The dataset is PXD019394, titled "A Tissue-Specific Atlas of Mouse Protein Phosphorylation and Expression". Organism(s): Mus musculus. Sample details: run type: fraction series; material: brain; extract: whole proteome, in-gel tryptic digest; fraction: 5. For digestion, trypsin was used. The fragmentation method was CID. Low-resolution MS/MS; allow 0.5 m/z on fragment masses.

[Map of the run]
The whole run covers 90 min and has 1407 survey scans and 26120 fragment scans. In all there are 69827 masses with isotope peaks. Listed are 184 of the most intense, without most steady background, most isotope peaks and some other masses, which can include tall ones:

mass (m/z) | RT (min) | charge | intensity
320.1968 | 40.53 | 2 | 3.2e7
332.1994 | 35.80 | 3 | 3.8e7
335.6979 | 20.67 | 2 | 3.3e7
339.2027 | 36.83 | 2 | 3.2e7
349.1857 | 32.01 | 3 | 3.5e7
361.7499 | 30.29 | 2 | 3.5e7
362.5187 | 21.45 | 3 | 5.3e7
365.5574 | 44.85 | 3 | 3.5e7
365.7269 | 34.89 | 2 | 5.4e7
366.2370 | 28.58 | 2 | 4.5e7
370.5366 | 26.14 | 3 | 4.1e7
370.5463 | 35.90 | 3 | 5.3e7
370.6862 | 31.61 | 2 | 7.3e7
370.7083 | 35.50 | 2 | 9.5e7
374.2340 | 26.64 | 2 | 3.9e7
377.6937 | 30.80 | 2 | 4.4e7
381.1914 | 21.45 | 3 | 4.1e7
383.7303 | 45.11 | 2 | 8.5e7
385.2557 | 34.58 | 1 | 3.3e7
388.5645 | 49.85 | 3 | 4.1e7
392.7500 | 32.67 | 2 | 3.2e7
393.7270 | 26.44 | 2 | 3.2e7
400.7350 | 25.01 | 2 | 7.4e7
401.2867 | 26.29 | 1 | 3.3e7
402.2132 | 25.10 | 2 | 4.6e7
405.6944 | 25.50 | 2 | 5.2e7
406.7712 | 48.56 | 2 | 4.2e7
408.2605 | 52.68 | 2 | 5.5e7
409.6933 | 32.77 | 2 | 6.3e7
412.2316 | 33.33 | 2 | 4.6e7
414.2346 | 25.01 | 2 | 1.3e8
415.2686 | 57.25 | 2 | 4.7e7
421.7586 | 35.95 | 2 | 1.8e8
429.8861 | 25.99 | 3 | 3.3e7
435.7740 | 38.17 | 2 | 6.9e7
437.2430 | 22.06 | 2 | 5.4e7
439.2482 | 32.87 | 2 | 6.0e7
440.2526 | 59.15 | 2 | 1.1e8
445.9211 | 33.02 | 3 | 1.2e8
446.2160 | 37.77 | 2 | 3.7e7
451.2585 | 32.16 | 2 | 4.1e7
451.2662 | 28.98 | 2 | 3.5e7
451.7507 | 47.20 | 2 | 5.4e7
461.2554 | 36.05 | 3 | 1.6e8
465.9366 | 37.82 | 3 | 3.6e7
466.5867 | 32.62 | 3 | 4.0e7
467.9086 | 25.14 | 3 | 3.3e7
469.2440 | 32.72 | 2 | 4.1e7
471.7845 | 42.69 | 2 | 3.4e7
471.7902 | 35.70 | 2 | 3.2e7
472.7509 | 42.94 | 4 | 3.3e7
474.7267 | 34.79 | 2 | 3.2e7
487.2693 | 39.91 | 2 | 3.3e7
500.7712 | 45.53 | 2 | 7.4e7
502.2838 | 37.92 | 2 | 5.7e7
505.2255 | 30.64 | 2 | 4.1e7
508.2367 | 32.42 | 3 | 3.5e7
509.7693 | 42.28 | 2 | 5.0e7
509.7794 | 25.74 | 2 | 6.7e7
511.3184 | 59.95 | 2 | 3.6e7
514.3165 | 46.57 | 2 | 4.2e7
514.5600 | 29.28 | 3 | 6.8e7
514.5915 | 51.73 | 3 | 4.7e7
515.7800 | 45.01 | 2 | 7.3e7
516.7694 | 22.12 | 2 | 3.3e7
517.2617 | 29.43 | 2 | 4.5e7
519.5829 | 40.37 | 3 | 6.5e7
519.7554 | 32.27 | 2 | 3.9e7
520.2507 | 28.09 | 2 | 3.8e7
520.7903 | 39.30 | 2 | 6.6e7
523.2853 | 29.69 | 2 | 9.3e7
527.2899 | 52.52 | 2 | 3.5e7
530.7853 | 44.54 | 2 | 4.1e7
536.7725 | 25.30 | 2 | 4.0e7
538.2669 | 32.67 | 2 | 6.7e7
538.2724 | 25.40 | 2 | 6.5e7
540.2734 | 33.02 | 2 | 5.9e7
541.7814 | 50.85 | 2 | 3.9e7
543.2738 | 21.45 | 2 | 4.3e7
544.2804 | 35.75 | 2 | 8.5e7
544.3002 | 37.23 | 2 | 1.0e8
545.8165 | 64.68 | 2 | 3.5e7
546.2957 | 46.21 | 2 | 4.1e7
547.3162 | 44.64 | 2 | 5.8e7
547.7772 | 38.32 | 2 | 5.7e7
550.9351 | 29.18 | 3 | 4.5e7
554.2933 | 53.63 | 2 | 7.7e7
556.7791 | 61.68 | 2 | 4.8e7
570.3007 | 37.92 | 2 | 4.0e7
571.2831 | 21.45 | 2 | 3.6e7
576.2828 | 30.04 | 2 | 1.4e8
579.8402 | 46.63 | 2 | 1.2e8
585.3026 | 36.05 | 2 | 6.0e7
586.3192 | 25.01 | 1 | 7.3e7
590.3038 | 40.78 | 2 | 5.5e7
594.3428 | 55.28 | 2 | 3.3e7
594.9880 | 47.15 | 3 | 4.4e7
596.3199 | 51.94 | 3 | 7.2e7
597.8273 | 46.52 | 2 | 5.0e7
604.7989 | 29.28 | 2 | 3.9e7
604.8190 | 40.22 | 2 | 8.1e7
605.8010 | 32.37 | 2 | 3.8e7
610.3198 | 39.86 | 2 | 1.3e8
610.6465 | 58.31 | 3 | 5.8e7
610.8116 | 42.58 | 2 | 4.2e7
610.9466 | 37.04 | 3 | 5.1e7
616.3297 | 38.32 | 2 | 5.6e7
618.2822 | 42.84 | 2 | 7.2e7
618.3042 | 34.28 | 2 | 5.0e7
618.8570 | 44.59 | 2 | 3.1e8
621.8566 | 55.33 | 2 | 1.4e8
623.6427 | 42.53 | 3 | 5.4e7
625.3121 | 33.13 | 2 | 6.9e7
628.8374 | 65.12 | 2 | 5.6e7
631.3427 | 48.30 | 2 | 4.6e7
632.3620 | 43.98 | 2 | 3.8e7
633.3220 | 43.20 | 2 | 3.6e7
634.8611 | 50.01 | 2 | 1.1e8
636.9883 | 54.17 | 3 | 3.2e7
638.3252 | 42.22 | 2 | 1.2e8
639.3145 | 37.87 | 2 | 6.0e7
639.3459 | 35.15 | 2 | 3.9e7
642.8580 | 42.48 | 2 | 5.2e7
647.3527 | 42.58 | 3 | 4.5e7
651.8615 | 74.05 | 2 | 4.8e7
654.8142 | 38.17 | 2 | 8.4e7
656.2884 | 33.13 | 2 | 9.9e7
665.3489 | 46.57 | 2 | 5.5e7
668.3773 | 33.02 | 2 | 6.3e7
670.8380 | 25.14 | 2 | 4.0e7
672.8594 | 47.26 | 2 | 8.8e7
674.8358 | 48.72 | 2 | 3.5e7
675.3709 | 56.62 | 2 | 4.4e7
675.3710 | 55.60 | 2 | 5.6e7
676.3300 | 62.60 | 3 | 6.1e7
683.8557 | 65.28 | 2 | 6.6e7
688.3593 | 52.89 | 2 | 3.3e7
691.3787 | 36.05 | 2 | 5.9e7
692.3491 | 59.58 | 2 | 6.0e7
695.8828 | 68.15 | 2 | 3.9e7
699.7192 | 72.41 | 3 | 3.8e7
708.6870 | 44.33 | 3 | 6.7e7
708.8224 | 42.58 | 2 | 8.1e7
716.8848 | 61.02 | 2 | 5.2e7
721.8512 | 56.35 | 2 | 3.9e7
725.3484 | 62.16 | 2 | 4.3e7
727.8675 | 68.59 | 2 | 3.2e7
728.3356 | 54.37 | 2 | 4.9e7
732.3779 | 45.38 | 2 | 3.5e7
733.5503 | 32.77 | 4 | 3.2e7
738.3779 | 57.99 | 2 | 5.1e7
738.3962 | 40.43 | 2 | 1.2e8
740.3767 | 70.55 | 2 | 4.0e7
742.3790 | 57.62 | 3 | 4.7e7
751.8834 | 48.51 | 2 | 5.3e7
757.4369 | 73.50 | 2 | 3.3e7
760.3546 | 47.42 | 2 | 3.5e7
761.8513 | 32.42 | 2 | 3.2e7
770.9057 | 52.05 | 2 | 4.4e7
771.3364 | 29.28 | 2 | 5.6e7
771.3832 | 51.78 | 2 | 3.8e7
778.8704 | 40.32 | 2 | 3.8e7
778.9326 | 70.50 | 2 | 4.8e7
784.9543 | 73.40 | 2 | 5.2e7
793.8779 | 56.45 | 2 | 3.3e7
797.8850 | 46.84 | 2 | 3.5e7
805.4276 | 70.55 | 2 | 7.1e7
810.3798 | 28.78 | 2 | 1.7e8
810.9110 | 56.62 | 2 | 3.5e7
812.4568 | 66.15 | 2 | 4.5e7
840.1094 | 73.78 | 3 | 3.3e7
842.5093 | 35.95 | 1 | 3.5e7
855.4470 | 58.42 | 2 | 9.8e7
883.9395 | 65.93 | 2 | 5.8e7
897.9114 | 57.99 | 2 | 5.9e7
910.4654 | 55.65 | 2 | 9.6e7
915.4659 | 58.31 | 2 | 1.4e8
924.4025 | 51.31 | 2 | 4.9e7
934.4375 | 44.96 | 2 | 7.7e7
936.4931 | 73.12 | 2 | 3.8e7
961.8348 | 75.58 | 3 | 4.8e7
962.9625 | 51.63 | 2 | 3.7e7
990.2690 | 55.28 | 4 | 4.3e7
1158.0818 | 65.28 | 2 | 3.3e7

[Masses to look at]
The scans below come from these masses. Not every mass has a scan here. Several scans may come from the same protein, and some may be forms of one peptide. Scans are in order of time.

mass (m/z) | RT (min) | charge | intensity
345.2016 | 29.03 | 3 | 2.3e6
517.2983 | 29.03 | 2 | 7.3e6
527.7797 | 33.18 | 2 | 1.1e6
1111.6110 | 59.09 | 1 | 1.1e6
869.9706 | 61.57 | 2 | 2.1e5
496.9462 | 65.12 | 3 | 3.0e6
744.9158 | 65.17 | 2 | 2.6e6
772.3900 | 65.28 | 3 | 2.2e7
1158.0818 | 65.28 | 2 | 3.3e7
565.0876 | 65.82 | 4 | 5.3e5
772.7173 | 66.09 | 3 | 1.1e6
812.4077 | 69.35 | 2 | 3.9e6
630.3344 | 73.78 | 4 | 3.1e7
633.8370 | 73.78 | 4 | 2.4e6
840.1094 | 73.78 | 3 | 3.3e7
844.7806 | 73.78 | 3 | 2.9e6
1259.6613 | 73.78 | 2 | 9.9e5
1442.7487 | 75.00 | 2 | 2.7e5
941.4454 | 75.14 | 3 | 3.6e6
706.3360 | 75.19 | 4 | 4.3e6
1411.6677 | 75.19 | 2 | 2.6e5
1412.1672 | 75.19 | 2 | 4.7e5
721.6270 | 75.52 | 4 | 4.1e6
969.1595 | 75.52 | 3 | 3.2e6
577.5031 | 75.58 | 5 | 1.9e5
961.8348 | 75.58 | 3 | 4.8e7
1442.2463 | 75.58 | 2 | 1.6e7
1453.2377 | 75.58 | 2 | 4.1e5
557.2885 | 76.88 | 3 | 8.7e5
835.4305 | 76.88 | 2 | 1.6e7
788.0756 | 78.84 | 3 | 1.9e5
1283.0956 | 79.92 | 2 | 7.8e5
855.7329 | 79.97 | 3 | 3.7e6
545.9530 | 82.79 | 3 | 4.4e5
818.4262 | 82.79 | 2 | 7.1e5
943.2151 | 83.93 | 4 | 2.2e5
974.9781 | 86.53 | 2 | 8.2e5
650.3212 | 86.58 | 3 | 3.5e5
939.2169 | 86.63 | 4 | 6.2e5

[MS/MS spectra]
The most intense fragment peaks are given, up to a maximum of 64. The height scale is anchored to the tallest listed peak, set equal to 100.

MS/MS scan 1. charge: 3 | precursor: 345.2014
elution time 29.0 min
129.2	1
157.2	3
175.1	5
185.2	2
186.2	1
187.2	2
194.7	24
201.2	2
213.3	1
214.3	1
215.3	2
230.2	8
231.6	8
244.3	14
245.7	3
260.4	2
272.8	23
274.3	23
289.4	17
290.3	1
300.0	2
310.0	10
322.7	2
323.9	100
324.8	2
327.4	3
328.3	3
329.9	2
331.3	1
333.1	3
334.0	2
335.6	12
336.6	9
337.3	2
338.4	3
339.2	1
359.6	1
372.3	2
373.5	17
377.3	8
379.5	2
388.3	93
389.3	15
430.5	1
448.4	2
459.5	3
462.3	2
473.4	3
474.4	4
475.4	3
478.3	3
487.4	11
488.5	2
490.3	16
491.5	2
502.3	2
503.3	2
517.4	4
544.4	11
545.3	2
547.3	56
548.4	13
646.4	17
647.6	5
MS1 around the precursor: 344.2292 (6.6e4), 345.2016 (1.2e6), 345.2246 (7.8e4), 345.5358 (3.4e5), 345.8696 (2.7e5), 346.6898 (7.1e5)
Peak labels: 157.2 y1-H2O, 175.1 y1, 194.7 y3(2+), 244.3 y4(2+), 245.7 b4(2+), 272.8 y5(2+), 274.3 b5(2+), 323.9 b6(2+), 373.5 b7(2+), 377.3 b3, 388.3 y3, 389.3 y3 M+1, 487.4 y4, 488.5 y4 M+1, 490.3 b4, 491.5 b4 M+1, 544.4 y5, 545.3 y5 M+1, 547.3 b5, 548.4 b5 M+1, 646.4 b6, 647.6 b6 M+1
Best candidate: RGYIGVVNR
Estimated probability: 99%
Protein: Dynamin-1 (Dnm1, P39053) (or a close relative)

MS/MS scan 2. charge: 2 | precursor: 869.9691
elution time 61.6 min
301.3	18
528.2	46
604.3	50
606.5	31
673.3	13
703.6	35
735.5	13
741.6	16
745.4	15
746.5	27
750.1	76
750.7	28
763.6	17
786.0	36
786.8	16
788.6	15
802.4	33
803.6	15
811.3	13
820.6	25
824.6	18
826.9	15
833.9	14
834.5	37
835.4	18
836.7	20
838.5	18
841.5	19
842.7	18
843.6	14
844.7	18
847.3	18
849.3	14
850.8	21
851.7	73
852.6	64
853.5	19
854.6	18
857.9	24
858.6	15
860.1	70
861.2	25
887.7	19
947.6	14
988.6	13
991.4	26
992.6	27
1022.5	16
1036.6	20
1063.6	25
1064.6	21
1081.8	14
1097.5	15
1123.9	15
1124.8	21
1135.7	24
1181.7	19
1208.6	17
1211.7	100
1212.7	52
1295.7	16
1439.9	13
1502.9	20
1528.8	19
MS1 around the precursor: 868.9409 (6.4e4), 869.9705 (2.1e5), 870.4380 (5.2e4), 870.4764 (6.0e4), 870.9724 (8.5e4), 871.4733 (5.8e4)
Peak labels: 528.2 b5, 604.3 y7, 606.5 y13(2+), 703.6 y8, 735.5 b7-H2O, 802.4 y9, 803.6 y9 M+1, 834.5 y17(2+), 838.5 a8, 849.3 b8-NH3, 1036.6 b10, 1135.7 b11, 1211.7 y13, 1212.7 y13 M+1, 1439.9 y15
Best candidate: ADLDLPQIAVVGGQSAGK
Estimated probability: 70%
Protein: Dynamin-1 (Dnm1, P39053), if the peptide is right

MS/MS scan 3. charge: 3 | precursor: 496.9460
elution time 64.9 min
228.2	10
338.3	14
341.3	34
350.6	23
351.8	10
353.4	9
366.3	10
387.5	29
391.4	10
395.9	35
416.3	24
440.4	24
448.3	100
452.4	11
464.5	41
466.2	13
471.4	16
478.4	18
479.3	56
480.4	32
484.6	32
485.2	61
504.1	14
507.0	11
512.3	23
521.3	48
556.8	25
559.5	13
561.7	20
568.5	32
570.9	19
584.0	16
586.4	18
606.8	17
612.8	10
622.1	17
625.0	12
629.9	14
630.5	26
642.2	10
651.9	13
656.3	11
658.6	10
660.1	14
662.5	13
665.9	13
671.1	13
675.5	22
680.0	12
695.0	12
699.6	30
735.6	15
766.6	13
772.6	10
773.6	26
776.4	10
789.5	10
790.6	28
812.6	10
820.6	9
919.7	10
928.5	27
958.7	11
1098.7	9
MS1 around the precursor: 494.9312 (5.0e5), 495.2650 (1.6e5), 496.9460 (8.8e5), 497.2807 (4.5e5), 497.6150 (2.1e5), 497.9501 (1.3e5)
Peak labels: 338.3 y6(2+), 341.3 b6-H2O(2+), 350.6 b6(2+), 391.4 y3, 395.9 y7(2+), 448.3 y4, 452.4 y8(2+), 464.5 b8(2+), 485.2 b4, 521.3 b9(2+), 559.5 y10(2+), 568.5 b5-H2O, 586.4 b5, 606.8 b11(2+), 675.5 y6, 699.6 b6, 790.6 y7, 928.5 b8, 1098.7 b10
Best candidate: KGWLTIN[Deamidated]NIGIMK
Estimated probability: 90%
Next best: KGWLTINN[Deamidated]IGIMK, 5%
The fragments leave the site open.
Protein: Dynamin-1 (Dnm1, P39053)

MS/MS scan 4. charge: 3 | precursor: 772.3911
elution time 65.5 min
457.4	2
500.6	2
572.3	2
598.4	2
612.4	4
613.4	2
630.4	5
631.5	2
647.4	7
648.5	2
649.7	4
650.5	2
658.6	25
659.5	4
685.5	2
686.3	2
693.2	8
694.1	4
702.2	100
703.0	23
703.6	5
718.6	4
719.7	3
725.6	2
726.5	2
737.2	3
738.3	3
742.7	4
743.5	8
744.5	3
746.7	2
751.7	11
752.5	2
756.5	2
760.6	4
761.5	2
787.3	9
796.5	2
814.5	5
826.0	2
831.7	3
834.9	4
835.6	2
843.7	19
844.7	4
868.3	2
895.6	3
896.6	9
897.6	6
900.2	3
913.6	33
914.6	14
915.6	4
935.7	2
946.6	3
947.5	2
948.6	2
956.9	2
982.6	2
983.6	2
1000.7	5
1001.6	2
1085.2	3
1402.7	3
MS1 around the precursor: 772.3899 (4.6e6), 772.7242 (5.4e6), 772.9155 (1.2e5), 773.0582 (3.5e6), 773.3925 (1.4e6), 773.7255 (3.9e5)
Peak labels: 612.4 b5-H2O, 647.4 y6, 648.5 y6 M+1, 658.6 y13(2+), 693.2 y14-H2O(2+), 702.2 y14(2+), 718.6 y7, 743.5 b6, 744.5 b6 M+1, 751.7 y15(2+), 787.3 y16(2+), 796.5 b7-H2O, 843.7 y17(2+), 895.6 b8-H2O, 896.6 b8-NH3, 897.6 b8-NH3 M+1, 900.2 y18(2+), 913.6 b8, 914.6 b8 M+1, 946.6 y9, 947.5 y9 M+1, 982.6 b9-H2O, 1000.7 b9, 1001.6 b9 M+1, 1402.7 y14
Best candidate: ENC[Carbamidomethyl]LILAVSPANSDLANSDALK
Estimated probability: 99%
Protein: Dynamin-1 (Dnm1, P39053)

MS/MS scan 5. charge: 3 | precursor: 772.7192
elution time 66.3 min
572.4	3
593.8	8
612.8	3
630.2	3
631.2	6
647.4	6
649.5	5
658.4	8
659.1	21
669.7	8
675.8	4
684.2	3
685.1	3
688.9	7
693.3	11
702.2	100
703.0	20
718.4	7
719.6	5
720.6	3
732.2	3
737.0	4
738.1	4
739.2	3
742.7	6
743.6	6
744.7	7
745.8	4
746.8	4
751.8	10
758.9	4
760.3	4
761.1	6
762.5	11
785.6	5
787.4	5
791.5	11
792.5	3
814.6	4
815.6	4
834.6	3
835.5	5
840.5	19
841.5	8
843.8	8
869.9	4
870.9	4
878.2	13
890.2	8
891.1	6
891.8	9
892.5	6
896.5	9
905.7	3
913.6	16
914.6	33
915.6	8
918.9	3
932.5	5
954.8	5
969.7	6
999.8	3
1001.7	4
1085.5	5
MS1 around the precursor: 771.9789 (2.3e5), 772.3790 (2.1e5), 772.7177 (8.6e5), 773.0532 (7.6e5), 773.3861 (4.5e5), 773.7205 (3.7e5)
Against scan 4, the neutral mass is about 0.98 Da heavier. Shared peaks include scan 4's b8, y6, y7, y13(2+), y14(2+), y15(2+) and y17(2+).
Peak labels: 647.4 y6, 659.1 y13(2+), 702.2 y14(2+), 718.4 y7, 751.8 y15(2+), 843.8 y17(2+), 896.5 b8-NH3, 913.6 b8
Best candidate: ENC[Carbamidomethyl]LILAVSPAN[Deamidated]SDLANSDALK
Estimated probability: 50%
Next best: EN[Deamidated]C[Carbamidomethyl]LILAVSPANSDLANSDALK, 20%
The fragments leave the site open.
Protein: Dynamin-1 (Dnm1, P39053), if the peptide is right

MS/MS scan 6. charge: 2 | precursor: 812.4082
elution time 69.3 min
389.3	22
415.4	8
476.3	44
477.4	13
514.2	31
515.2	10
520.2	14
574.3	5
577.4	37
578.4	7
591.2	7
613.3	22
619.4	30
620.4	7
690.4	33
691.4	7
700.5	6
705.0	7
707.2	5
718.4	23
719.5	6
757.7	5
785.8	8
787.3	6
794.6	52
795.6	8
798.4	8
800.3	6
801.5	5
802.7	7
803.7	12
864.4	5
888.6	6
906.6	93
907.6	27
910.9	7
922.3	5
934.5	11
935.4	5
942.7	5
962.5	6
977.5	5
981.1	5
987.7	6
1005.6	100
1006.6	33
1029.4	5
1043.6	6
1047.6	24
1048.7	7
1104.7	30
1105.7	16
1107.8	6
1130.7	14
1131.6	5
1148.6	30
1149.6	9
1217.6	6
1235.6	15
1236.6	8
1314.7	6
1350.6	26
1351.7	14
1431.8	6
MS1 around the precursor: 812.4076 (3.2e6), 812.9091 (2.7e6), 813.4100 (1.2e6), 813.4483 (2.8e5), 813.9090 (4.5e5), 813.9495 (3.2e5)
Peak labels: 389.3 y3 or b3, 476.3 y4, 477.4 y4 M+1, 520.2 b4, 577.4 y5, 578.4 y5 M+1, 591.2 a5, 619.4 b5, 620.4 b5 M+1, 690.4 y6, 691.4 y6 M+1, 700.5 b6-H2O, 718.4 b6, 719.5 b6 M+1, 803.7 precursor-H2O(2+), 888.6 y8-H2O, 906.6 y8, 907.6 y8 M+1, 934.5 b8, 935.4 b8 M+1, 987.7 y9-H2O, 1005.6 y9, 1006.6 y9 M+1, 1029.4 b9-H2O, 1047.6 b9, 1048.7 b9 M+1, 1104.7 y10, 1105.7 y10 M+1, 1130.7 b10-H2O, 1148.6 b10, 1149.6 b10 M+1, 1217.6 b11-H2O, 1235.6 b11 or y11, 1350.6 y12, 1351.7 y12 M+1
Best candidate: C[Propionamide]VDMVVSELTSTIR
Estimated probability: 70%
Protein: a variant or close relative of Dynamin-1 (Dnm1, P39053), if the peptide is right

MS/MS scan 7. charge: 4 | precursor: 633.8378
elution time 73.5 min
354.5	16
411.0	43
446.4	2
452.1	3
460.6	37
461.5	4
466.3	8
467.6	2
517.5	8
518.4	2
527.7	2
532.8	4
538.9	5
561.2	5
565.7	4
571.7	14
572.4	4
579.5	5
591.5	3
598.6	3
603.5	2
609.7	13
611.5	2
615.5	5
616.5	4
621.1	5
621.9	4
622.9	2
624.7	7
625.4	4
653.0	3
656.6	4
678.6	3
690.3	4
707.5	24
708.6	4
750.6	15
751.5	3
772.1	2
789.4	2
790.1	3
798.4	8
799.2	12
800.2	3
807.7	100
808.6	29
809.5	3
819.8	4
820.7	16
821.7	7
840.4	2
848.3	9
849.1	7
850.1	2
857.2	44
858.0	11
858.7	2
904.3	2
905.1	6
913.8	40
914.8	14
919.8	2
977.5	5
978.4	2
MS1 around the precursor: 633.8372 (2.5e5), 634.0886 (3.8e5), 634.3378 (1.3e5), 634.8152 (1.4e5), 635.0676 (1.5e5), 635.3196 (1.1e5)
Peak labels: 354.5 b6(2+), 411.0 b7(2+), 460.6 b8(2+), 466.3 b4, 571.7 y14(3+) or y4, 579.5 b5, 609.7 y15(3+), 707.5 b6, 708.6 b6 M+1, 750.6 y12(2+), 798.4 y13-H2O(2+), 799.2 b14-H2O(2+) or y13-NH3(2+), 807.7 y13(2+), 820.7 b7, 821.7 b7 M+1, 857.2 y14(2+), 913.8 y15(2+)
Best candidate: RPLVLQLVNSTTEYAEFLHC[Propionamide]K
Estimated probability: 65%
Protein: Dynamin-1 (Dnm1, P39053), if the peptide is right

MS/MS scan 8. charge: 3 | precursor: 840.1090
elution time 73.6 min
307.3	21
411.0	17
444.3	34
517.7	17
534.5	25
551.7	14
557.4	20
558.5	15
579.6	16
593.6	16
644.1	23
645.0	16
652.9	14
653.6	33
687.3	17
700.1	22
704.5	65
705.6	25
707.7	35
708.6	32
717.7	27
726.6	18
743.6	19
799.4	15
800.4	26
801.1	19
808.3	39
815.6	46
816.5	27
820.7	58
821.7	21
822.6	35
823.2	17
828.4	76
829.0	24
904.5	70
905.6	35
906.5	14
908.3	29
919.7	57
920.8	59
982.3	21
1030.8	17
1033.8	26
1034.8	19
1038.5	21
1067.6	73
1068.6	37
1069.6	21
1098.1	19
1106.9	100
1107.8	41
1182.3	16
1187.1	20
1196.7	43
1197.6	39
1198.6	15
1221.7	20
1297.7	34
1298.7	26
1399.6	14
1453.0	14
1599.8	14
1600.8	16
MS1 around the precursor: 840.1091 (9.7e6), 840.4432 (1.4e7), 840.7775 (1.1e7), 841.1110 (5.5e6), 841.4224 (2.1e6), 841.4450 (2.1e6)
Peak labels: 307.3 y2, 411.0 b7(2+), 444.3 y3, 517.7 b9(2+), 534.5 y8(2+), 557.4 y4, 579.6 b5, 700.1 y11(2+), 704.5 y5, 705.6 y5 M+1, 707.7 b6, 717.7 b13-H2O(2+), 726.6 b13(2+), 743.6 y12(2+), 800.4 y13(2+), 808.3 b14(2+), 820.7 b7, 821.7 b7 M+1, 904.5 y7, 905.6 y7 M+1, 908.3 b16(2+), 919.7 b8, 1033.8 b9, 1034.8 b9 M+1, 1038.5 b18(2+), 1067.6 y8, 1068.6 y8 M+1, 1106.9 b19(2+), 1196.7 y9, 1197.6 y9 M+1, 1221.7 b11, 1297.7 y10, 1298.7 y10 M+1, 1599.8 y13, 1600.8 y13 M+1
Best candidate: RPLVLQLVNSTTEYAEFLHC[Carbamidomethyl]K
Estimated probability: 99%
Protein: Dynamin-1 (Dnm1, P39053)

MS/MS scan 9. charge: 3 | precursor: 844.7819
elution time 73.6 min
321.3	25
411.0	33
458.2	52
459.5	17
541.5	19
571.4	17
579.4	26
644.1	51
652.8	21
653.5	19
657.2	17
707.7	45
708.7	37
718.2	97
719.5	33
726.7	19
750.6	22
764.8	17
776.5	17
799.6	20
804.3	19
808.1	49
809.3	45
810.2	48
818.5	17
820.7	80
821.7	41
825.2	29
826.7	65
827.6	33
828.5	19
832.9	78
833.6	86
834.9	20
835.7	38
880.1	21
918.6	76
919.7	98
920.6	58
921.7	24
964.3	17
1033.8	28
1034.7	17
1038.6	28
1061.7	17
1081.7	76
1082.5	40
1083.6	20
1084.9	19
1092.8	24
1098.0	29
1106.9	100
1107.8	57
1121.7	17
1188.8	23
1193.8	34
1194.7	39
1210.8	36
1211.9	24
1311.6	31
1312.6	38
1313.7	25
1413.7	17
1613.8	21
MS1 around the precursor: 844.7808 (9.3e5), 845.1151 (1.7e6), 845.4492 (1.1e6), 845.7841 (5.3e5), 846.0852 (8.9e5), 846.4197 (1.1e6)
Against scan 8, the neutral mass is about 14.02 Da heavier. Shared peaks include scan 8's b5, b7, b7(2+), b8, b9, b13(2+) and b19(2+). Moved by the same mass: that scan's y2 to 321.3, y3 to 458.2, y4 to 571.4, y7 to 918.6, y8 to 1081.7.
Peak labels: 321.3 y2, 411.0 b7(2+), 458.2 y3, 541.5 y8(2+), 571.4 y4, 579.4 b5, 726.7 b13(2+), 750.6 y12(2+), 820.7 b7, 821.7 b7 M+1, 918.6 y7, 919.7 b8, 920.6 b8 M+1, 1033.8 b9, 1034.7 b9 M+1, 1081.7 y8, 1082.5 y8 M+1, 1098.0 b19-H2O(2+), 1106.9 b19(2+), 1188.8 y20(2+), 1193.8 b20(2+), 1210.8 y9, 1211.9 y9 M+1, 1311.6 y10, 1613.8 y13
Best candidate: RPLVLQLVNSTTEYAEFLHC[Propionamide]K
Estimated probability: 75%
Protein: Dynamin-1 (Dnm1, P39053), if the peptide is right

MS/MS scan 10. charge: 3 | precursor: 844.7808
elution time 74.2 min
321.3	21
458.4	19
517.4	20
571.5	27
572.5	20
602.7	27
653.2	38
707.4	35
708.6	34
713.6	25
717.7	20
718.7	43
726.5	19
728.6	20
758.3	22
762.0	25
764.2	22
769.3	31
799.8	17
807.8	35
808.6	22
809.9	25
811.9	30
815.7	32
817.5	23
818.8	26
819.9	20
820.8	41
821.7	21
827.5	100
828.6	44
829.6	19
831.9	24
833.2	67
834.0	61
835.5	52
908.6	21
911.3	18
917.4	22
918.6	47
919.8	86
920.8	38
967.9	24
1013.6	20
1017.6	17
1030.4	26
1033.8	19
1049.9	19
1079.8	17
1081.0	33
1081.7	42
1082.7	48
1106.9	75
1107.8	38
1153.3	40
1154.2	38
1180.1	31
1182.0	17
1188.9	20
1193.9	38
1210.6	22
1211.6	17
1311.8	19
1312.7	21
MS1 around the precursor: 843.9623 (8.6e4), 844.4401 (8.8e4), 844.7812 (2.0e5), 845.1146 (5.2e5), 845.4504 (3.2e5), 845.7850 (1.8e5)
Against scan 8, this peptide measures about 14.02 Da heavier. The peaks in common include scan 8's b7, b8, b9, b9(2+), b13(2+) and b19(2+). Shifted by that mass: scan 8's y2 to 321.3, y3 to 458.4, y4 to 571.5, y5 to 718.7, y7 to 918.6.
Peak labels: 321.3 y2, 458.4 y3, 517.4 b9(2+), 571.5 y4, 602.7 b11-H2O(2+), 653.2 b12-H2O(2+), 717.7 b13-H2O(2+), 718.7 y5, 726.5 b13(2+), 807.8 y13(2+), 820.8 b7, 821.7 b7 M+1, 918.6 y7, 919.8 b8, 920.8 b8 M+1, 1033.8 b9, 1081.7 y8, 1106.9 b19(2+), 1188.9 y20(2+), 1193.9 b20(2+), 1210.6 y9, 1211.6 y9 M+1, 1311.8 y10
Best candidate: RPLVLQLVNSTTEYAEFLHC[Propionamide]K
Estimated probability: 75%
Protein: Dynamin-1 (Dnm1, P39053), if the peptide is right

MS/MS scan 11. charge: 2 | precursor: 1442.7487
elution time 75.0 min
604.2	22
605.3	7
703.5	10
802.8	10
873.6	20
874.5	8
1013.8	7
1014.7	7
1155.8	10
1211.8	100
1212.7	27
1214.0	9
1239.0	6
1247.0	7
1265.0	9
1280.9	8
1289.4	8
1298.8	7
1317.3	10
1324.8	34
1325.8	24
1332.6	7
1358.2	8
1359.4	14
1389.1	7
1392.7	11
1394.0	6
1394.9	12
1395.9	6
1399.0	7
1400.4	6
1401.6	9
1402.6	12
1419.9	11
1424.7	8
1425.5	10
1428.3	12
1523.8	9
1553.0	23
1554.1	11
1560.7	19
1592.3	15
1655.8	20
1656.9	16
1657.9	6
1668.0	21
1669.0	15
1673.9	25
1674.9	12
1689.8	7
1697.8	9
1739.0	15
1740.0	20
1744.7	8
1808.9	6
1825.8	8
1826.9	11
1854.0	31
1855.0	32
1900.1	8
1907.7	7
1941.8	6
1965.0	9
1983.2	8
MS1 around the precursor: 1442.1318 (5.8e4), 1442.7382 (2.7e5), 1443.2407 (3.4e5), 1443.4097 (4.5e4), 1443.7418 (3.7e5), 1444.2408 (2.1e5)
Peak labels: 604.2 y7, 605.3 y7 M+1, 703.5 y8, 873.6 y10, 874.5 y10 M+1, 1155.8 y24(2+), 1211.8 y13, 1212.7 y13 M+1, 1265.0 y26(2+), 1324.8 y14, 1325.8 y14 M+1, 1332.6 b13, 1553.0 y16, 1554.1 y16 M+1, 1560.7 b15, 1655.8 b16-H2O, 1656.9 b16-H2O M+1, 1668.0 y17, 1669.0 y17 M+1, 1673.9 b16, 1674.9 b16 M+1, 1739.0 y18, 1740.0 y18 M+1, 1854.0 y19, 1855.0 y19 M+1, 1965.0 y20-NH3
Best candidate: LQDAFSAIGQN[Deamidated]ADLDLPQIAVVGGQSAGK
Estimated probability: 80%
Protein: Dynamin-1 (Dnm1, P39053), if the peptide is right

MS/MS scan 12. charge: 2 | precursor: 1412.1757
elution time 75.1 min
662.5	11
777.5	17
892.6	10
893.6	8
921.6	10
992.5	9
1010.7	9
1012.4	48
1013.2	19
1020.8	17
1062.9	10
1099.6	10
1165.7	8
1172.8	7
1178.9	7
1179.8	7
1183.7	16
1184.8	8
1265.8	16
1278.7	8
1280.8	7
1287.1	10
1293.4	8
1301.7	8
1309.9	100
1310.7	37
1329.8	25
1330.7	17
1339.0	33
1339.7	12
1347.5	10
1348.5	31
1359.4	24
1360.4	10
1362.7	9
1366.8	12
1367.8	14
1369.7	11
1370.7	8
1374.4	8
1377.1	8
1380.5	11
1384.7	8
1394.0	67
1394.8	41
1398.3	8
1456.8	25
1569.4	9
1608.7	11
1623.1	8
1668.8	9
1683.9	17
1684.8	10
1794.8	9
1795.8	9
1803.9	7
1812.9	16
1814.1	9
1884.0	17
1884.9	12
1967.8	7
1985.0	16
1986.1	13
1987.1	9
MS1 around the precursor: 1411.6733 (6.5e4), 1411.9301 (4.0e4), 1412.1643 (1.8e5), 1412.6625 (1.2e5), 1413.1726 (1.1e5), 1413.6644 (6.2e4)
Peak labels: 662.5 y5, 777.5 y6, 892.6 y7, 921.6 b7-H2O, 1010.7 b8, 1165.7 y9-H2O, 1172.8 y19(2+), 1183.7 y9, 1184.8 y9 M+1, 1339.0 b21(2+), 1347.5 y21(2+), 1366.8 b11, 1369.7 y10, 1370.7 y10 M+1, 1456.8 y11, 1683.9 y13, 1684.8 y13 M+1, 1794.8 y14-H2O, 1795.8 y14-H2O M+1, 1812.9 y14, 1814.1 y14 M+1, 1884.0 y15, 1884.9 y15 M+1, 1985.0 y16, 1986.1 y16 M+1
Best candidate: EYWFVLTAENLSWYKDDEEKEK via the M+1 peak
Estimated probability: 80%
Next best: EYWFVLTAEN[Deamidated]LSWYKDDEEKEK, 15%
Either deamidation, or the instrument picked a heavier isotope.
Protein: Dynamin-1 (Dnm1, P39053)

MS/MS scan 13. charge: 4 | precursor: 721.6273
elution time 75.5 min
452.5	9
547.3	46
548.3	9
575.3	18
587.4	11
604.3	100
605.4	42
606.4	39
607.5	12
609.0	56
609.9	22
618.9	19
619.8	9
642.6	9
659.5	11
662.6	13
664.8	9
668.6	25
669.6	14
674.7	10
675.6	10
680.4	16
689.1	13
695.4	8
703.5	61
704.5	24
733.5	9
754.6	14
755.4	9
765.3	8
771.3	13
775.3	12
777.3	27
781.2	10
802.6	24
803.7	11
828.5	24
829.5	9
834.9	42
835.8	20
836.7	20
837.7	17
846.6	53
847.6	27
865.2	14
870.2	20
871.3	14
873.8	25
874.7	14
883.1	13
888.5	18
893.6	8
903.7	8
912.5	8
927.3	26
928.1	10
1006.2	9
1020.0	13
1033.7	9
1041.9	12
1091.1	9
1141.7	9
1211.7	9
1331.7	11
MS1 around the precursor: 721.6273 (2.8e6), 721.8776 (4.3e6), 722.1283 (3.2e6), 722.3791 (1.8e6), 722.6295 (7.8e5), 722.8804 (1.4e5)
Peak labels: 547.3 y6, 548.3 y6 M+1, 575.3 b5, 587.4 y7-NH3, 604.3 y7, 605.4 y7 M+1, 609.0 b12(2+), 703.5 y8, 704.5 y8 M+1, 733.5 b7, 777.3 y16(2+), 802.6 y9, 803.7 y9 M+1, 834.9 y17(2+), 846.6 b8, 847.6 b8 M+1, 870.2 y18(2+), 903.7 b9, 927.3 y19(2+), 1006.2 b19(2+), 1020.0 y21(2+), 1041.9 b20(2+), 1211.7 y13, 1331.7 b13
Best candidate: LQDAFSAIGQNADLDLPQIAVVGGQSAGK
Estimated probability: 99%
Protein: Dynamin-1 (Dnm1, P39053)

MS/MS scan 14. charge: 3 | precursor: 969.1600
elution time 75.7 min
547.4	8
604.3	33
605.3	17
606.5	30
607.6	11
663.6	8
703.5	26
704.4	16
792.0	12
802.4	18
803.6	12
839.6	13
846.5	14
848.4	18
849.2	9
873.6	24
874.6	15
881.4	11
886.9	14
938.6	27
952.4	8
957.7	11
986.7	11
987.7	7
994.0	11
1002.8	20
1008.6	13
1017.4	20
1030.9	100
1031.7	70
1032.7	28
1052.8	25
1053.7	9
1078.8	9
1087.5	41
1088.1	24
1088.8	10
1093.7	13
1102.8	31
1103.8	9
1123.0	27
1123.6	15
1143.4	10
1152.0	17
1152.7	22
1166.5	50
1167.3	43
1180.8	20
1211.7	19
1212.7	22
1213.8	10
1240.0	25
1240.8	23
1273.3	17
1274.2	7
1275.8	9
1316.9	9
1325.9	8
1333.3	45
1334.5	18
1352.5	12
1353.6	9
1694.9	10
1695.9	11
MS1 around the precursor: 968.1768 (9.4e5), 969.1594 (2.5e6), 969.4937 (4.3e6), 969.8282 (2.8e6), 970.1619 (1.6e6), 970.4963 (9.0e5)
Compared with scan 13, the neutral mass is about 21.98 Da heavier. Shared peaks include that scan's b8, y6, y7, y8, y9 and y13. Moved by the same mass, divided by the ion's charge: scan 13's b19(2+) to 1017.4, b20(2+) to 1052.8, y18(2+) to 881.4, y21(2+) to 1030.9.
Peak labels: 547.4 y6, 604.3 y7, 605.3 y7 M+1, 606.5 y13(2+), 703.5 y8, 704.4 y8 M+1, 802.4 y9, 846.5 b8, 848.4 b16(2+), 873.6 y10, 874.6 y10 M+1, 881.4 y18(2+), 986.7 y11, 987.7 y11 M+1, 1017.4 b19(2+), 1030.9 y21(2+), 1052.8 b20(2+), 1087.5 y22(2+), 1123.0 y23(2+), 1152.0 b22(2+), 1166.5 y24(2+), 1211.7 y13, 1240.0 y25(2+), 1694.9 b16, 1695.9 b16 M+1
Best candidate: LQDAFSAIGQNADLDLPQIAVVGGQSAGK, carrying a sodium ion in place of a proton (+21.982 Da) at an undetermined site
Estimated probability: 90%
Protein: Dynamin-1 (Dnm1, P39053)

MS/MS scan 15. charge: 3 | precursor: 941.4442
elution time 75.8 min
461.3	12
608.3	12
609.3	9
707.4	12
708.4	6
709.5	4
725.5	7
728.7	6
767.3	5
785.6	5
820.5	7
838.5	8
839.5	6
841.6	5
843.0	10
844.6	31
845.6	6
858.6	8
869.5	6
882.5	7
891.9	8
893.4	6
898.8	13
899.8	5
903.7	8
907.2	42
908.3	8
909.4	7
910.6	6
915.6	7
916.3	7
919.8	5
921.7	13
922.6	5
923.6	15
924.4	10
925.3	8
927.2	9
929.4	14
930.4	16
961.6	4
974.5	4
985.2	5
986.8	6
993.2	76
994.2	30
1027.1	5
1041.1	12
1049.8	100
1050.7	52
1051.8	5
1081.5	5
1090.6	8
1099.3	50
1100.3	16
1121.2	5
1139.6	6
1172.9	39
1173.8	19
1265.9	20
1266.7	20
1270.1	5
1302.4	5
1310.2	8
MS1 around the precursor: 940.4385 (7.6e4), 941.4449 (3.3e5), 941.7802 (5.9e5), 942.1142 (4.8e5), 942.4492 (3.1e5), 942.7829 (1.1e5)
Peak labels: 608.3 b4-H2O, 707.4 b5-H2O, 708.4 b5-H2O M+1, 725.5 b5, 785.6 y12(2+), 838.5 b6, 844.6 y20(3+), 898.8 y21(3+) or y14-NH3(2+), 907.2 y14(2+), 993.2 y16(2+), 1049.8 y17(2+), 1099.3 y18(2+), 1139.6 b9, 1172.9 y19(2+), 1265.9 y20(2+)
Best candidate: EYWFVLTAENLSWYKDDEEKEK
Estimated probability: 90%
Protein: Dynamin-1 (Dnm1, P39053)

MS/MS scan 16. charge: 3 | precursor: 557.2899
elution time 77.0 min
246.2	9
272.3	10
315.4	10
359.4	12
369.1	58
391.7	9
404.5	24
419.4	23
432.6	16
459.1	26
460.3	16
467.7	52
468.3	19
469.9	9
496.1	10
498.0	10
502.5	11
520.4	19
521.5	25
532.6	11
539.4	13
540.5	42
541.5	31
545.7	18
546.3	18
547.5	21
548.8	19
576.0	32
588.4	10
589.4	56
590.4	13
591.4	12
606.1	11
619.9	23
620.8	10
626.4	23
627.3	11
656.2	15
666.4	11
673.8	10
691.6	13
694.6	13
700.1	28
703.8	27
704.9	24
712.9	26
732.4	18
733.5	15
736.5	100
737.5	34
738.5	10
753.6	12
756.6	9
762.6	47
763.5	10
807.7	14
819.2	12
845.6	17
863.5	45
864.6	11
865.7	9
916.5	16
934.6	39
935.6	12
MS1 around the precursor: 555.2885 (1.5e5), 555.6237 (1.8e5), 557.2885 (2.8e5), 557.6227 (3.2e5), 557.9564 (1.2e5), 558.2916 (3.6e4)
Peak labels: 246.2 y2, 272.3 b3, 359.4 y3, 369.1 y6(2+), 404.5 y7(2+), 432.6 b8(2+), 467.7 b9(2+), 469.9 y8(2+), 520.4 b5, 576.0 y10(2+), 589.4 y5, 590.4 y5 M+1, 606.1 b11(2+), 626.4 y11(2+), 700.1 y12(2+), 712.9 b13(2+), 732.4 b7, 736.5 y6, 737.5 y6 M+1, 756.6 y13(2+), 762.6 b14(2+), 863.5 b8, 864.6 b8 M+1, 916.5 b9-H2O, 934.6 b9, 935.6 b9 M+1
Best candidate: TGLFTPDMAFETIVK
Estimated probability: 99%
Protein: Dynamin-1 (Dnm1, P39053)

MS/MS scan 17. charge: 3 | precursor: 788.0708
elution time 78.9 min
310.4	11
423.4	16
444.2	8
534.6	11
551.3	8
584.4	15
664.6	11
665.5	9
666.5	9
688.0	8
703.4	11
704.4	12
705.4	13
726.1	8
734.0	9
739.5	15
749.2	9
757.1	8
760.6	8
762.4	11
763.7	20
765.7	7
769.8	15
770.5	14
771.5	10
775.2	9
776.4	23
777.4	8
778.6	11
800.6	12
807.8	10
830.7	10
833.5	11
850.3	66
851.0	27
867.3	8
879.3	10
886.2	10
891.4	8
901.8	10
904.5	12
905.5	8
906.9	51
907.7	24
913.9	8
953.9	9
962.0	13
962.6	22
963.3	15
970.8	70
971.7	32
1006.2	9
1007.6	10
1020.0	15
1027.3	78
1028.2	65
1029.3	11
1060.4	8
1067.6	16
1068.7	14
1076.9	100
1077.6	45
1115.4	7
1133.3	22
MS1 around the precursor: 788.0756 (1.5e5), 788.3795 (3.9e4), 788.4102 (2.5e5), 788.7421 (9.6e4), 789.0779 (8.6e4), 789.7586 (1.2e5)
Relative to scan 8, the neutral mass is about 156.11 Da lighter. Shared peaks include that scan's y3, y5, y7, y8 and y13(2+). Shifted by that mass: that scan's b5 to 423.4 (b4 here), b6 to 551.3 (b5 here), b7 to 664.6 (b6 here), b8 to 763.7 (b7 here).
Peak labels: 310.4 b3, 423.4 b4, 444.2 y3, 551.3 b5, 664.6 b6, 704.4 y5, 763.7 b7, 765.7 b14(2+), 800.6 y13(2+), 833.5 y6, 850.3 y14(2+), 904.5 y7, 905.5 y7 M+1, 906.9 y15(2+), 970.8 y16(2+), 1027.3 y17(2+), 1067.6 y8, 1076.9 y18(2+), 1133.3 y19(2+)
Best candidate: PLVLQLVNSTTEYAEFLHC[Carbamidomethyl]K
Estimated probability: 99%
Protein: Dynamin-1 (Dnm1, P39053)

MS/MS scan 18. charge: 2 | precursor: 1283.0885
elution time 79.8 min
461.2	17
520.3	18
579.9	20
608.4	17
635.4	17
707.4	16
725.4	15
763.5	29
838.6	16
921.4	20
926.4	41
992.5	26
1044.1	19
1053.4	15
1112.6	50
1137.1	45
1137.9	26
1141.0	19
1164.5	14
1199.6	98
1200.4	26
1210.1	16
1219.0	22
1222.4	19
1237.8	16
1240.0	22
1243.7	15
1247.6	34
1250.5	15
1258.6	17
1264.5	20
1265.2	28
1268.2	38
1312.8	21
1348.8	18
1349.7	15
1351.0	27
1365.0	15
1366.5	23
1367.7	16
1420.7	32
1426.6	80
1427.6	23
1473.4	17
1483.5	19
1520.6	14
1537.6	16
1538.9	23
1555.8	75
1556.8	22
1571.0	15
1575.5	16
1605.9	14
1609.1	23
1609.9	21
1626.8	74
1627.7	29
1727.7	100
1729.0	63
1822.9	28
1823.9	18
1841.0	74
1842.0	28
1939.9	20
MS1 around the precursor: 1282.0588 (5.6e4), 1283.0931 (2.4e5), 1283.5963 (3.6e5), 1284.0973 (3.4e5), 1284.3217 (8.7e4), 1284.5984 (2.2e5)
Against scan 15, this peptide measures about 257.15 Da lighter. The peaks in common include that scan's b5 and b6. Shifted by that mass, divided by the ion's charge: that scan's y19(2+) to 1044.1 (y17(2+) here), y20(2+) to 1137.1 (y18(2+) here).
Peak labels: 461.2 b3-H2O, 520.3 y4, 608.4 b4-H2O, 635.4 y5, 707.4 b5-H2O, 725.4 b5, 763.5 y6, 838.6 b6, 921.4 b7-H2O or y15(2+), 926.4 y7, 992.5 b8-H2O, 1044.1 y17(2+), 1112.6 y8, 1137.1 y18(2+), 1199.6 y9, 1200.4 y9 M+1, 1312.8 y10, 1348.8 b11-H2O, 1426.6 y11, 1427.6 y11 M+1, 1555.8 y12, 1556.8 y12 M+1, 1626.8 y13, 1627.7 y13 M+1, 1727.7 y14, 1822.9 y15-H2O, 1823.9 y15-H2O M+1, 1841.0 y15, 1842.0 y15 M+1, 1939.9 y16
Best candidate: EYWFVLTAENLSWYKDDEEK
Estimated probability: 99%
Protein: Dynamin-1 (Dnm1, P39053)

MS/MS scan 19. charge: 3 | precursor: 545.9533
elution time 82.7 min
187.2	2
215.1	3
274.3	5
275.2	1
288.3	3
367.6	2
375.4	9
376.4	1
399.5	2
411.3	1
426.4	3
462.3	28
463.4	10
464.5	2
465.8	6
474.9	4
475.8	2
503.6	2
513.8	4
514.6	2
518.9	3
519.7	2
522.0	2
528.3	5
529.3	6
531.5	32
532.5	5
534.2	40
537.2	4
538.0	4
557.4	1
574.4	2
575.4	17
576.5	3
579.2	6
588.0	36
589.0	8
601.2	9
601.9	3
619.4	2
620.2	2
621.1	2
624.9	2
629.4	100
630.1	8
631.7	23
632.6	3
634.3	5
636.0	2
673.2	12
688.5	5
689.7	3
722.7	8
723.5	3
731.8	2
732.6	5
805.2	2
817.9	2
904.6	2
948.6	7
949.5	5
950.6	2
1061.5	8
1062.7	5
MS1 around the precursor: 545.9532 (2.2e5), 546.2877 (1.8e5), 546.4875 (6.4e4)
Peak labels: 288.3 y5(2+), 375.4 y3, 376.4 y3 M+1, 462.3 y4, 463.4 y4 M+1, 465.8 b8-H2O(2+), 474.9 b8(2+), 531.5 b9(2+), 575.4 y5, 576.5 y5 M+1, 588.0 b10(2+), 601.2 b5-H2O, 619.4 b5, 631.7 b11(2+), 688.5 y6, 689.7 y6 M+1, 722.7 b13-H2O(2+) or y13-H2O(2+), 904.6 y8, 948.6 b8, 949.5 b8 M+1, 1061.5 b9
Best candidate: C[Propionamide]VDMVISELISTVR
Estimated probability: 80%
Protein: Dynamin-1 (Dnm1, P39053), if the peptide is right

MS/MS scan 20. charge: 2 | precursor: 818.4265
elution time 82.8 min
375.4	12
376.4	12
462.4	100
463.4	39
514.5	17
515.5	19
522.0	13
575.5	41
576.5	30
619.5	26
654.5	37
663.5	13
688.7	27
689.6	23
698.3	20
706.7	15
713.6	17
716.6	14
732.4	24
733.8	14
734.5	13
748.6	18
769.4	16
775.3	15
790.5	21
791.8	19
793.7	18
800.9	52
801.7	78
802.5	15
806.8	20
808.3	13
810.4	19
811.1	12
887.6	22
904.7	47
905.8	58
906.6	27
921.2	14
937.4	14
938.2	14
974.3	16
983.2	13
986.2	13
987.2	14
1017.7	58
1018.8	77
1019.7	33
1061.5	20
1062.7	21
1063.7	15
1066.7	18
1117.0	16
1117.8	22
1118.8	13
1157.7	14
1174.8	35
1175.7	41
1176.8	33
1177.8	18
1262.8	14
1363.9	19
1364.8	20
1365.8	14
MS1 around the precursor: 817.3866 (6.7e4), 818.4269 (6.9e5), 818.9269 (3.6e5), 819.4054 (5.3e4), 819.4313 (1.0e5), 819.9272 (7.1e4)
Peak labels: 375.4 y3, 462.4 y4, 463.4 y4 M+1, 575.5 y5, 619.5 b5, 688.7 y6, 732.4 b6, 887.6 y8-NH3, 904.7 y8, 1017.7 y9, 1061.5 b9, 1174.8 b10
Best candidate: C[Propionamide]VDMVISELISTVR
Estimated probability: 70%
Protein: Dynamin-1 (Dnm1, P39053), if the peptide is right

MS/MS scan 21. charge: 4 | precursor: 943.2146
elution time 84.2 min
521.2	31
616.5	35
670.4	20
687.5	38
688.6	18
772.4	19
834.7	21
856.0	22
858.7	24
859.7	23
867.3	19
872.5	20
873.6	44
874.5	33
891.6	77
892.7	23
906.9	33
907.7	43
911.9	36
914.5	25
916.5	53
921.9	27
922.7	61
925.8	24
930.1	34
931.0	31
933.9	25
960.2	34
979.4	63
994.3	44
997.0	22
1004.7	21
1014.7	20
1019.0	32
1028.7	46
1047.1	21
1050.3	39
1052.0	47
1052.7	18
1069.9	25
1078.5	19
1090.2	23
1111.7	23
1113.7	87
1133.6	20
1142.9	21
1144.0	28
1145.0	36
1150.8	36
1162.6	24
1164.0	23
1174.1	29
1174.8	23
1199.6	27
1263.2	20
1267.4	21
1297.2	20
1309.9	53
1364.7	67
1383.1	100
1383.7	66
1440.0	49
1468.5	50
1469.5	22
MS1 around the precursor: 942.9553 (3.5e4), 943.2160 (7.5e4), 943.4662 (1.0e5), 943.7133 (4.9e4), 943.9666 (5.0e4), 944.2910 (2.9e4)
Peak labels: 616.5 y5, 670.4 y6-NH3, 687.5 y6, 688.6 y6 M+1, 834.7 y7, 873.6 b22(3+) or y8-H2O, 891.6 y8, 892.7 y8 M+1, 922.7 b23(3+) or y16-H2O(2+), 979.4 b25(3+), 997.0 y17(2+), 1004.7 y9, 1052.0 b27(3+), 1078.5 y18(2+), 1090.2 b28(3+), 1133.6 y10-H2O, 1309.9 b22(2+), 1383.1 b23(2+), 1440.0 b24(2+), 1468.5 b25(2+)
Best candidate: TKEQVM[Oxidation]LLIDIELAYMNTNHEDFIGFANAQQR via the M+1 peak
Estimated probability: 60%
Next best: TKEQ[Deamidated]VM[Oxidation]LLIDIELAYMNTNHEDFIGFANAQQR, 30%
Either deamidation, or the instrument picked a heavier isotope.
Protein: Dynamin-1 (Dnm1, P39053)

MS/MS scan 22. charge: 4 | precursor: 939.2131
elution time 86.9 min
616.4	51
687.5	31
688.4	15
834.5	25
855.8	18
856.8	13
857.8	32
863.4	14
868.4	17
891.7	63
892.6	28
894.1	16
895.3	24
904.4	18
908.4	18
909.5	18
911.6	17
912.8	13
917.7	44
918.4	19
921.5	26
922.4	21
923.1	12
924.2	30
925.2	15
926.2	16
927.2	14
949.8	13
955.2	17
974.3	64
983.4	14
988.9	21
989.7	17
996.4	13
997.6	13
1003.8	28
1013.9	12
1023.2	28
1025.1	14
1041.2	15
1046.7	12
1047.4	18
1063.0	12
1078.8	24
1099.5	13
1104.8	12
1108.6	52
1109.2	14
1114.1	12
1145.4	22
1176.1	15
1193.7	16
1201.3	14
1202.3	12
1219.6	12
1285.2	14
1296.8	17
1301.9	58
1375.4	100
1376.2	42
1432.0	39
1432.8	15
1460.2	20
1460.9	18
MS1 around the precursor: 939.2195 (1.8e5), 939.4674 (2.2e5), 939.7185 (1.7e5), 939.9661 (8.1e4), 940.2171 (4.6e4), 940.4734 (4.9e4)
Peak labels: 616.4 y5, 687.5 y6, 688.4 y6 M+1, 834.5 y7, 891.7 y8, 892.6 y8 M+1, 917.7 b23(3+), 974.3 b25(3+), 1003.8 b17(2+), 1460.9 b25(2+)
Best candidate: TKEQVMLLIDIELAYMNTN[Deamidated]HEDFIGFANAQQR
Estimated probability: 30%
Next best: TKEQVMLLIDIELAYMN[Deamidated]TNHEDFIGFANAQQR, 25%; TKEQVMLLIDIELAYMNTNHEDFIGFANAQQR via the M+1 peak, 20%; TKEQ[Deamidated]VMLLIDIELAYMNTNHEDFIGFANAQQR, 5%
Protein: Dynamin-1 (Dnm1, P39053), if the peptide is right

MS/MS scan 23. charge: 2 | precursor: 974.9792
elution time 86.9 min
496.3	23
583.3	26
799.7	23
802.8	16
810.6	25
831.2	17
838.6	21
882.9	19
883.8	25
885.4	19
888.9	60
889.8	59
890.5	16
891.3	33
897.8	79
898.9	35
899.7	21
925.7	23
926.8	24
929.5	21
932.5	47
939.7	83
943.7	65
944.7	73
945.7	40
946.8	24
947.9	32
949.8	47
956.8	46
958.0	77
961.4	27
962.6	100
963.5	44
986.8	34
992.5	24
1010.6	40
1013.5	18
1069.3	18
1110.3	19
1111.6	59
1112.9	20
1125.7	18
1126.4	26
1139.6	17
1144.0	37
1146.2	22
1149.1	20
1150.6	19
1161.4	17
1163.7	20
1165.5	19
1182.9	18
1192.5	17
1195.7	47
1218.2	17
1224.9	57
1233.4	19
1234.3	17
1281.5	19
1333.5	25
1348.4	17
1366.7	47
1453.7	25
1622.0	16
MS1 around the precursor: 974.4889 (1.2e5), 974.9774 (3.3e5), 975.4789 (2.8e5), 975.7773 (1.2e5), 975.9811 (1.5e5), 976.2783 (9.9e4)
Against scan 18, the neutral mass is about 616.22 Da lighter. The peaks in common include that scan's b6. Shifted by that mass: that scan's y8 to 496.3 (y3 here), y9 to 583.3 (y4 here), y11 to 810.6 (y6 here), y12 to 939.7 (y7 here), y13 to 1010.6 (y8 here).
Peak labels: 496.3 y3, 583.3 y4, 810.6 y6, 838.6 b6, 939.7 y7, 992.5 b8-H2O or y8-H2O, 1010.6 y8, 1111.6 y9, 1139.6 b9, 1224.9 y10, 1366.7 b11, 1453.7 b12, 1622.0 b13-H2O
Best candidate: EYWFVLTAENLSWYK
Estimated probability: 99%
Protein: Dynamin-1 (Dnm1, P39053)

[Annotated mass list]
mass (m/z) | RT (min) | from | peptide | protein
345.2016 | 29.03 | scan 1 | RGYIGVVNR | Dnm1 (or a close relative)
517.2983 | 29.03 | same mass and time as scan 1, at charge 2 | RGYIGVVNR | Dnm1 (or a close relative)
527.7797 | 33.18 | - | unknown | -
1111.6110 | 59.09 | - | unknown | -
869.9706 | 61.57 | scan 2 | ADLDLPQIAVVGGQSAGK (uncertain) | Dnm1, if the peptide is right
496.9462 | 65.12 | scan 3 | KGWLTIN[Deamidated]NIGIMK (site uncertain) | Dnm1
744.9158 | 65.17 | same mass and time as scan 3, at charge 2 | KGWLTIN[Deamidated]NIGIMK (site uncertain) | Dnm1
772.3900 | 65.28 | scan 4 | ENC[Carbamidomethyl]LILAVSPANSDLANSDALK | Dnm1
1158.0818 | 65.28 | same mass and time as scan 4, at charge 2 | ENC[Carbamidomethyl]LILAVSPANSDLANSDALK | Dnm1
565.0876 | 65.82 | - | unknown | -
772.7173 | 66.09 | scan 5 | ENC[Carbamidomethyl]LILAVSPAN[Deamidated]SDLANSDALK (uncertain) | Dnm1, if the peptide is right
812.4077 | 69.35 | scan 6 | C[Propionamide]VDMVVSELTSTIR (uncertain) | a variant or close relative of Dnm1, if the peptide is right
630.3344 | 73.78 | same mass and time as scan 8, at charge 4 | RPLVLQLVNSTTEYAEFLHC[Carbamidomethyl]K | Dnm1
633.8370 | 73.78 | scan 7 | RPLVLQLVNSTTEYAEFLHC[Propionamide]K (uncertain) | Dnm1, if the peptide is right
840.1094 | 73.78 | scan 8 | RPLVLQLVNSTTEYAEFLHC[Carbamidomethyl]K | Dnm1
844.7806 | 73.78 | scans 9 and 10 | RPLVLQLVNSTTEYAEFLHC[Propionamide]K (uncertain) | Dnm1, if the peptide is right
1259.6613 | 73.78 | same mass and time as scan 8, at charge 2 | RPLVLQLVNSTTEYAEFLHC[Carbamidomethyl]K | Dnm1
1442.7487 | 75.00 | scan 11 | LQDAFSAIGQN[Deamidated]ADLDLPQIAVVGGQSAGK (uncertain) | Dnm1, if the peptide is right
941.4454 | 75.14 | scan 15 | EYWFVLTAENLSWYKDDEEKEK | Dnm1
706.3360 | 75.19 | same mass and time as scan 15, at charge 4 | EYWFVLTAENLSWYKDDEEKEK | Dnm1
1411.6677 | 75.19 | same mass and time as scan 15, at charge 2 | EYWFVLTAENLSWYKDDEEKEK | Dnm1
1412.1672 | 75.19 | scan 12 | EYWFVLTAENLSWYKDDEEKEK via the M+1 peak (uncertain) | Dnm1
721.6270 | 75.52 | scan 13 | LQDAFSAIGQNADLDLPQIAVVGGQSAGK | Dnm1
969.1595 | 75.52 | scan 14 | LQDAFSAIGQNADLDLPQIAVVGGQSAGK, carrying a sodium ion in place of a proton (+21.982 Da) at an undetermined site | Dnm1
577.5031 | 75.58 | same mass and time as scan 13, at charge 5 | LQDAFSAIGQNADLDLPQIAVVGGQSAGK | Dnm1
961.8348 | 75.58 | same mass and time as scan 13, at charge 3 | LQDAFSAIGQNADLDLPQIAVVGGQSAGK | Dnm1
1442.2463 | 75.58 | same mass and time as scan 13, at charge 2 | LQDAFSAIGQNADLDLPQIAVVGGQSAGK | Dnm1
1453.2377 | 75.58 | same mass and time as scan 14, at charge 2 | LQDAFSAIGQNADLDLPQIAVVGGQSAGK and a sodium ion in place of a proton (+21.982 Da), position not fixed by the fragments | Dnm1
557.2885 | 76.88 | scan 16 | TGLFTPDMAFETIVK | Dnm1
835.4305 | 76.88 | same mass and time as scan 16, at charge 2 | TGLFTPDMAFETIVK | Dnm1
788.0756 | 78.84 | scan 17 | PLVLQLVNSTTEYAEFLHC[Carbamidomethyl]K | Dnm1
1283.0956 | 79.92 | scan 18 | EYWFVLTAENLSWYKDDEEK | Dnm1
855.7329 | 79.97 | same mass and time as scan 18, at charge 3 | EYWFVLTAENLSWYKDDEEK | Dnm1
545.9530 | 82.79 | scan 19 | C[Propionamide]VDMVISELISTVR (uncertain) | Dnm1, if the peptide is right
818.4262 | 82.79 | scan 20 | C[Propionamide]VDMVISELISTVR (uncertain) | Dnm1, if the peptide is right
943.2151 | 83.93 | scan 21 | TKEQVM[Oxidation]LLIDIELAYMNTNHEDFIGFANAQQR via the M+1 peak (uncertain) | Dnm1
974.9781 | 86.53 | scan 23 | EYWFVLTAENLSWYK | Dnm1
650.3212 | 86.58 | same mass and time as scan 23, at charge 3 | EYWFVLTAENLSWYK | Dnm1
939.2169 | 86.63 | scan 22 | TKEQVMLLIDIELAYMNTN[Deamidated]HEDFIGFANAQQR (only a guess) | Dnm1, if the peptide is right

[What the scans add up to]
- Scans 1, 3, 4, 8, 12, 13, 14, 15, 16, 17, 18, 21 and 23: 11 peptides of Dynamin-1 (Dnm1, P39053). These scans cover residues 16-44, 67-87, 167-188, 229-237, 400-414, 471-502, 523-535 and 540-561 of its 867 residues. 1 of the peptides could also come from a close relative. Scans 2, 5, 6, 7, 9, 10, 11, 19, 20 and 22 may belong here too.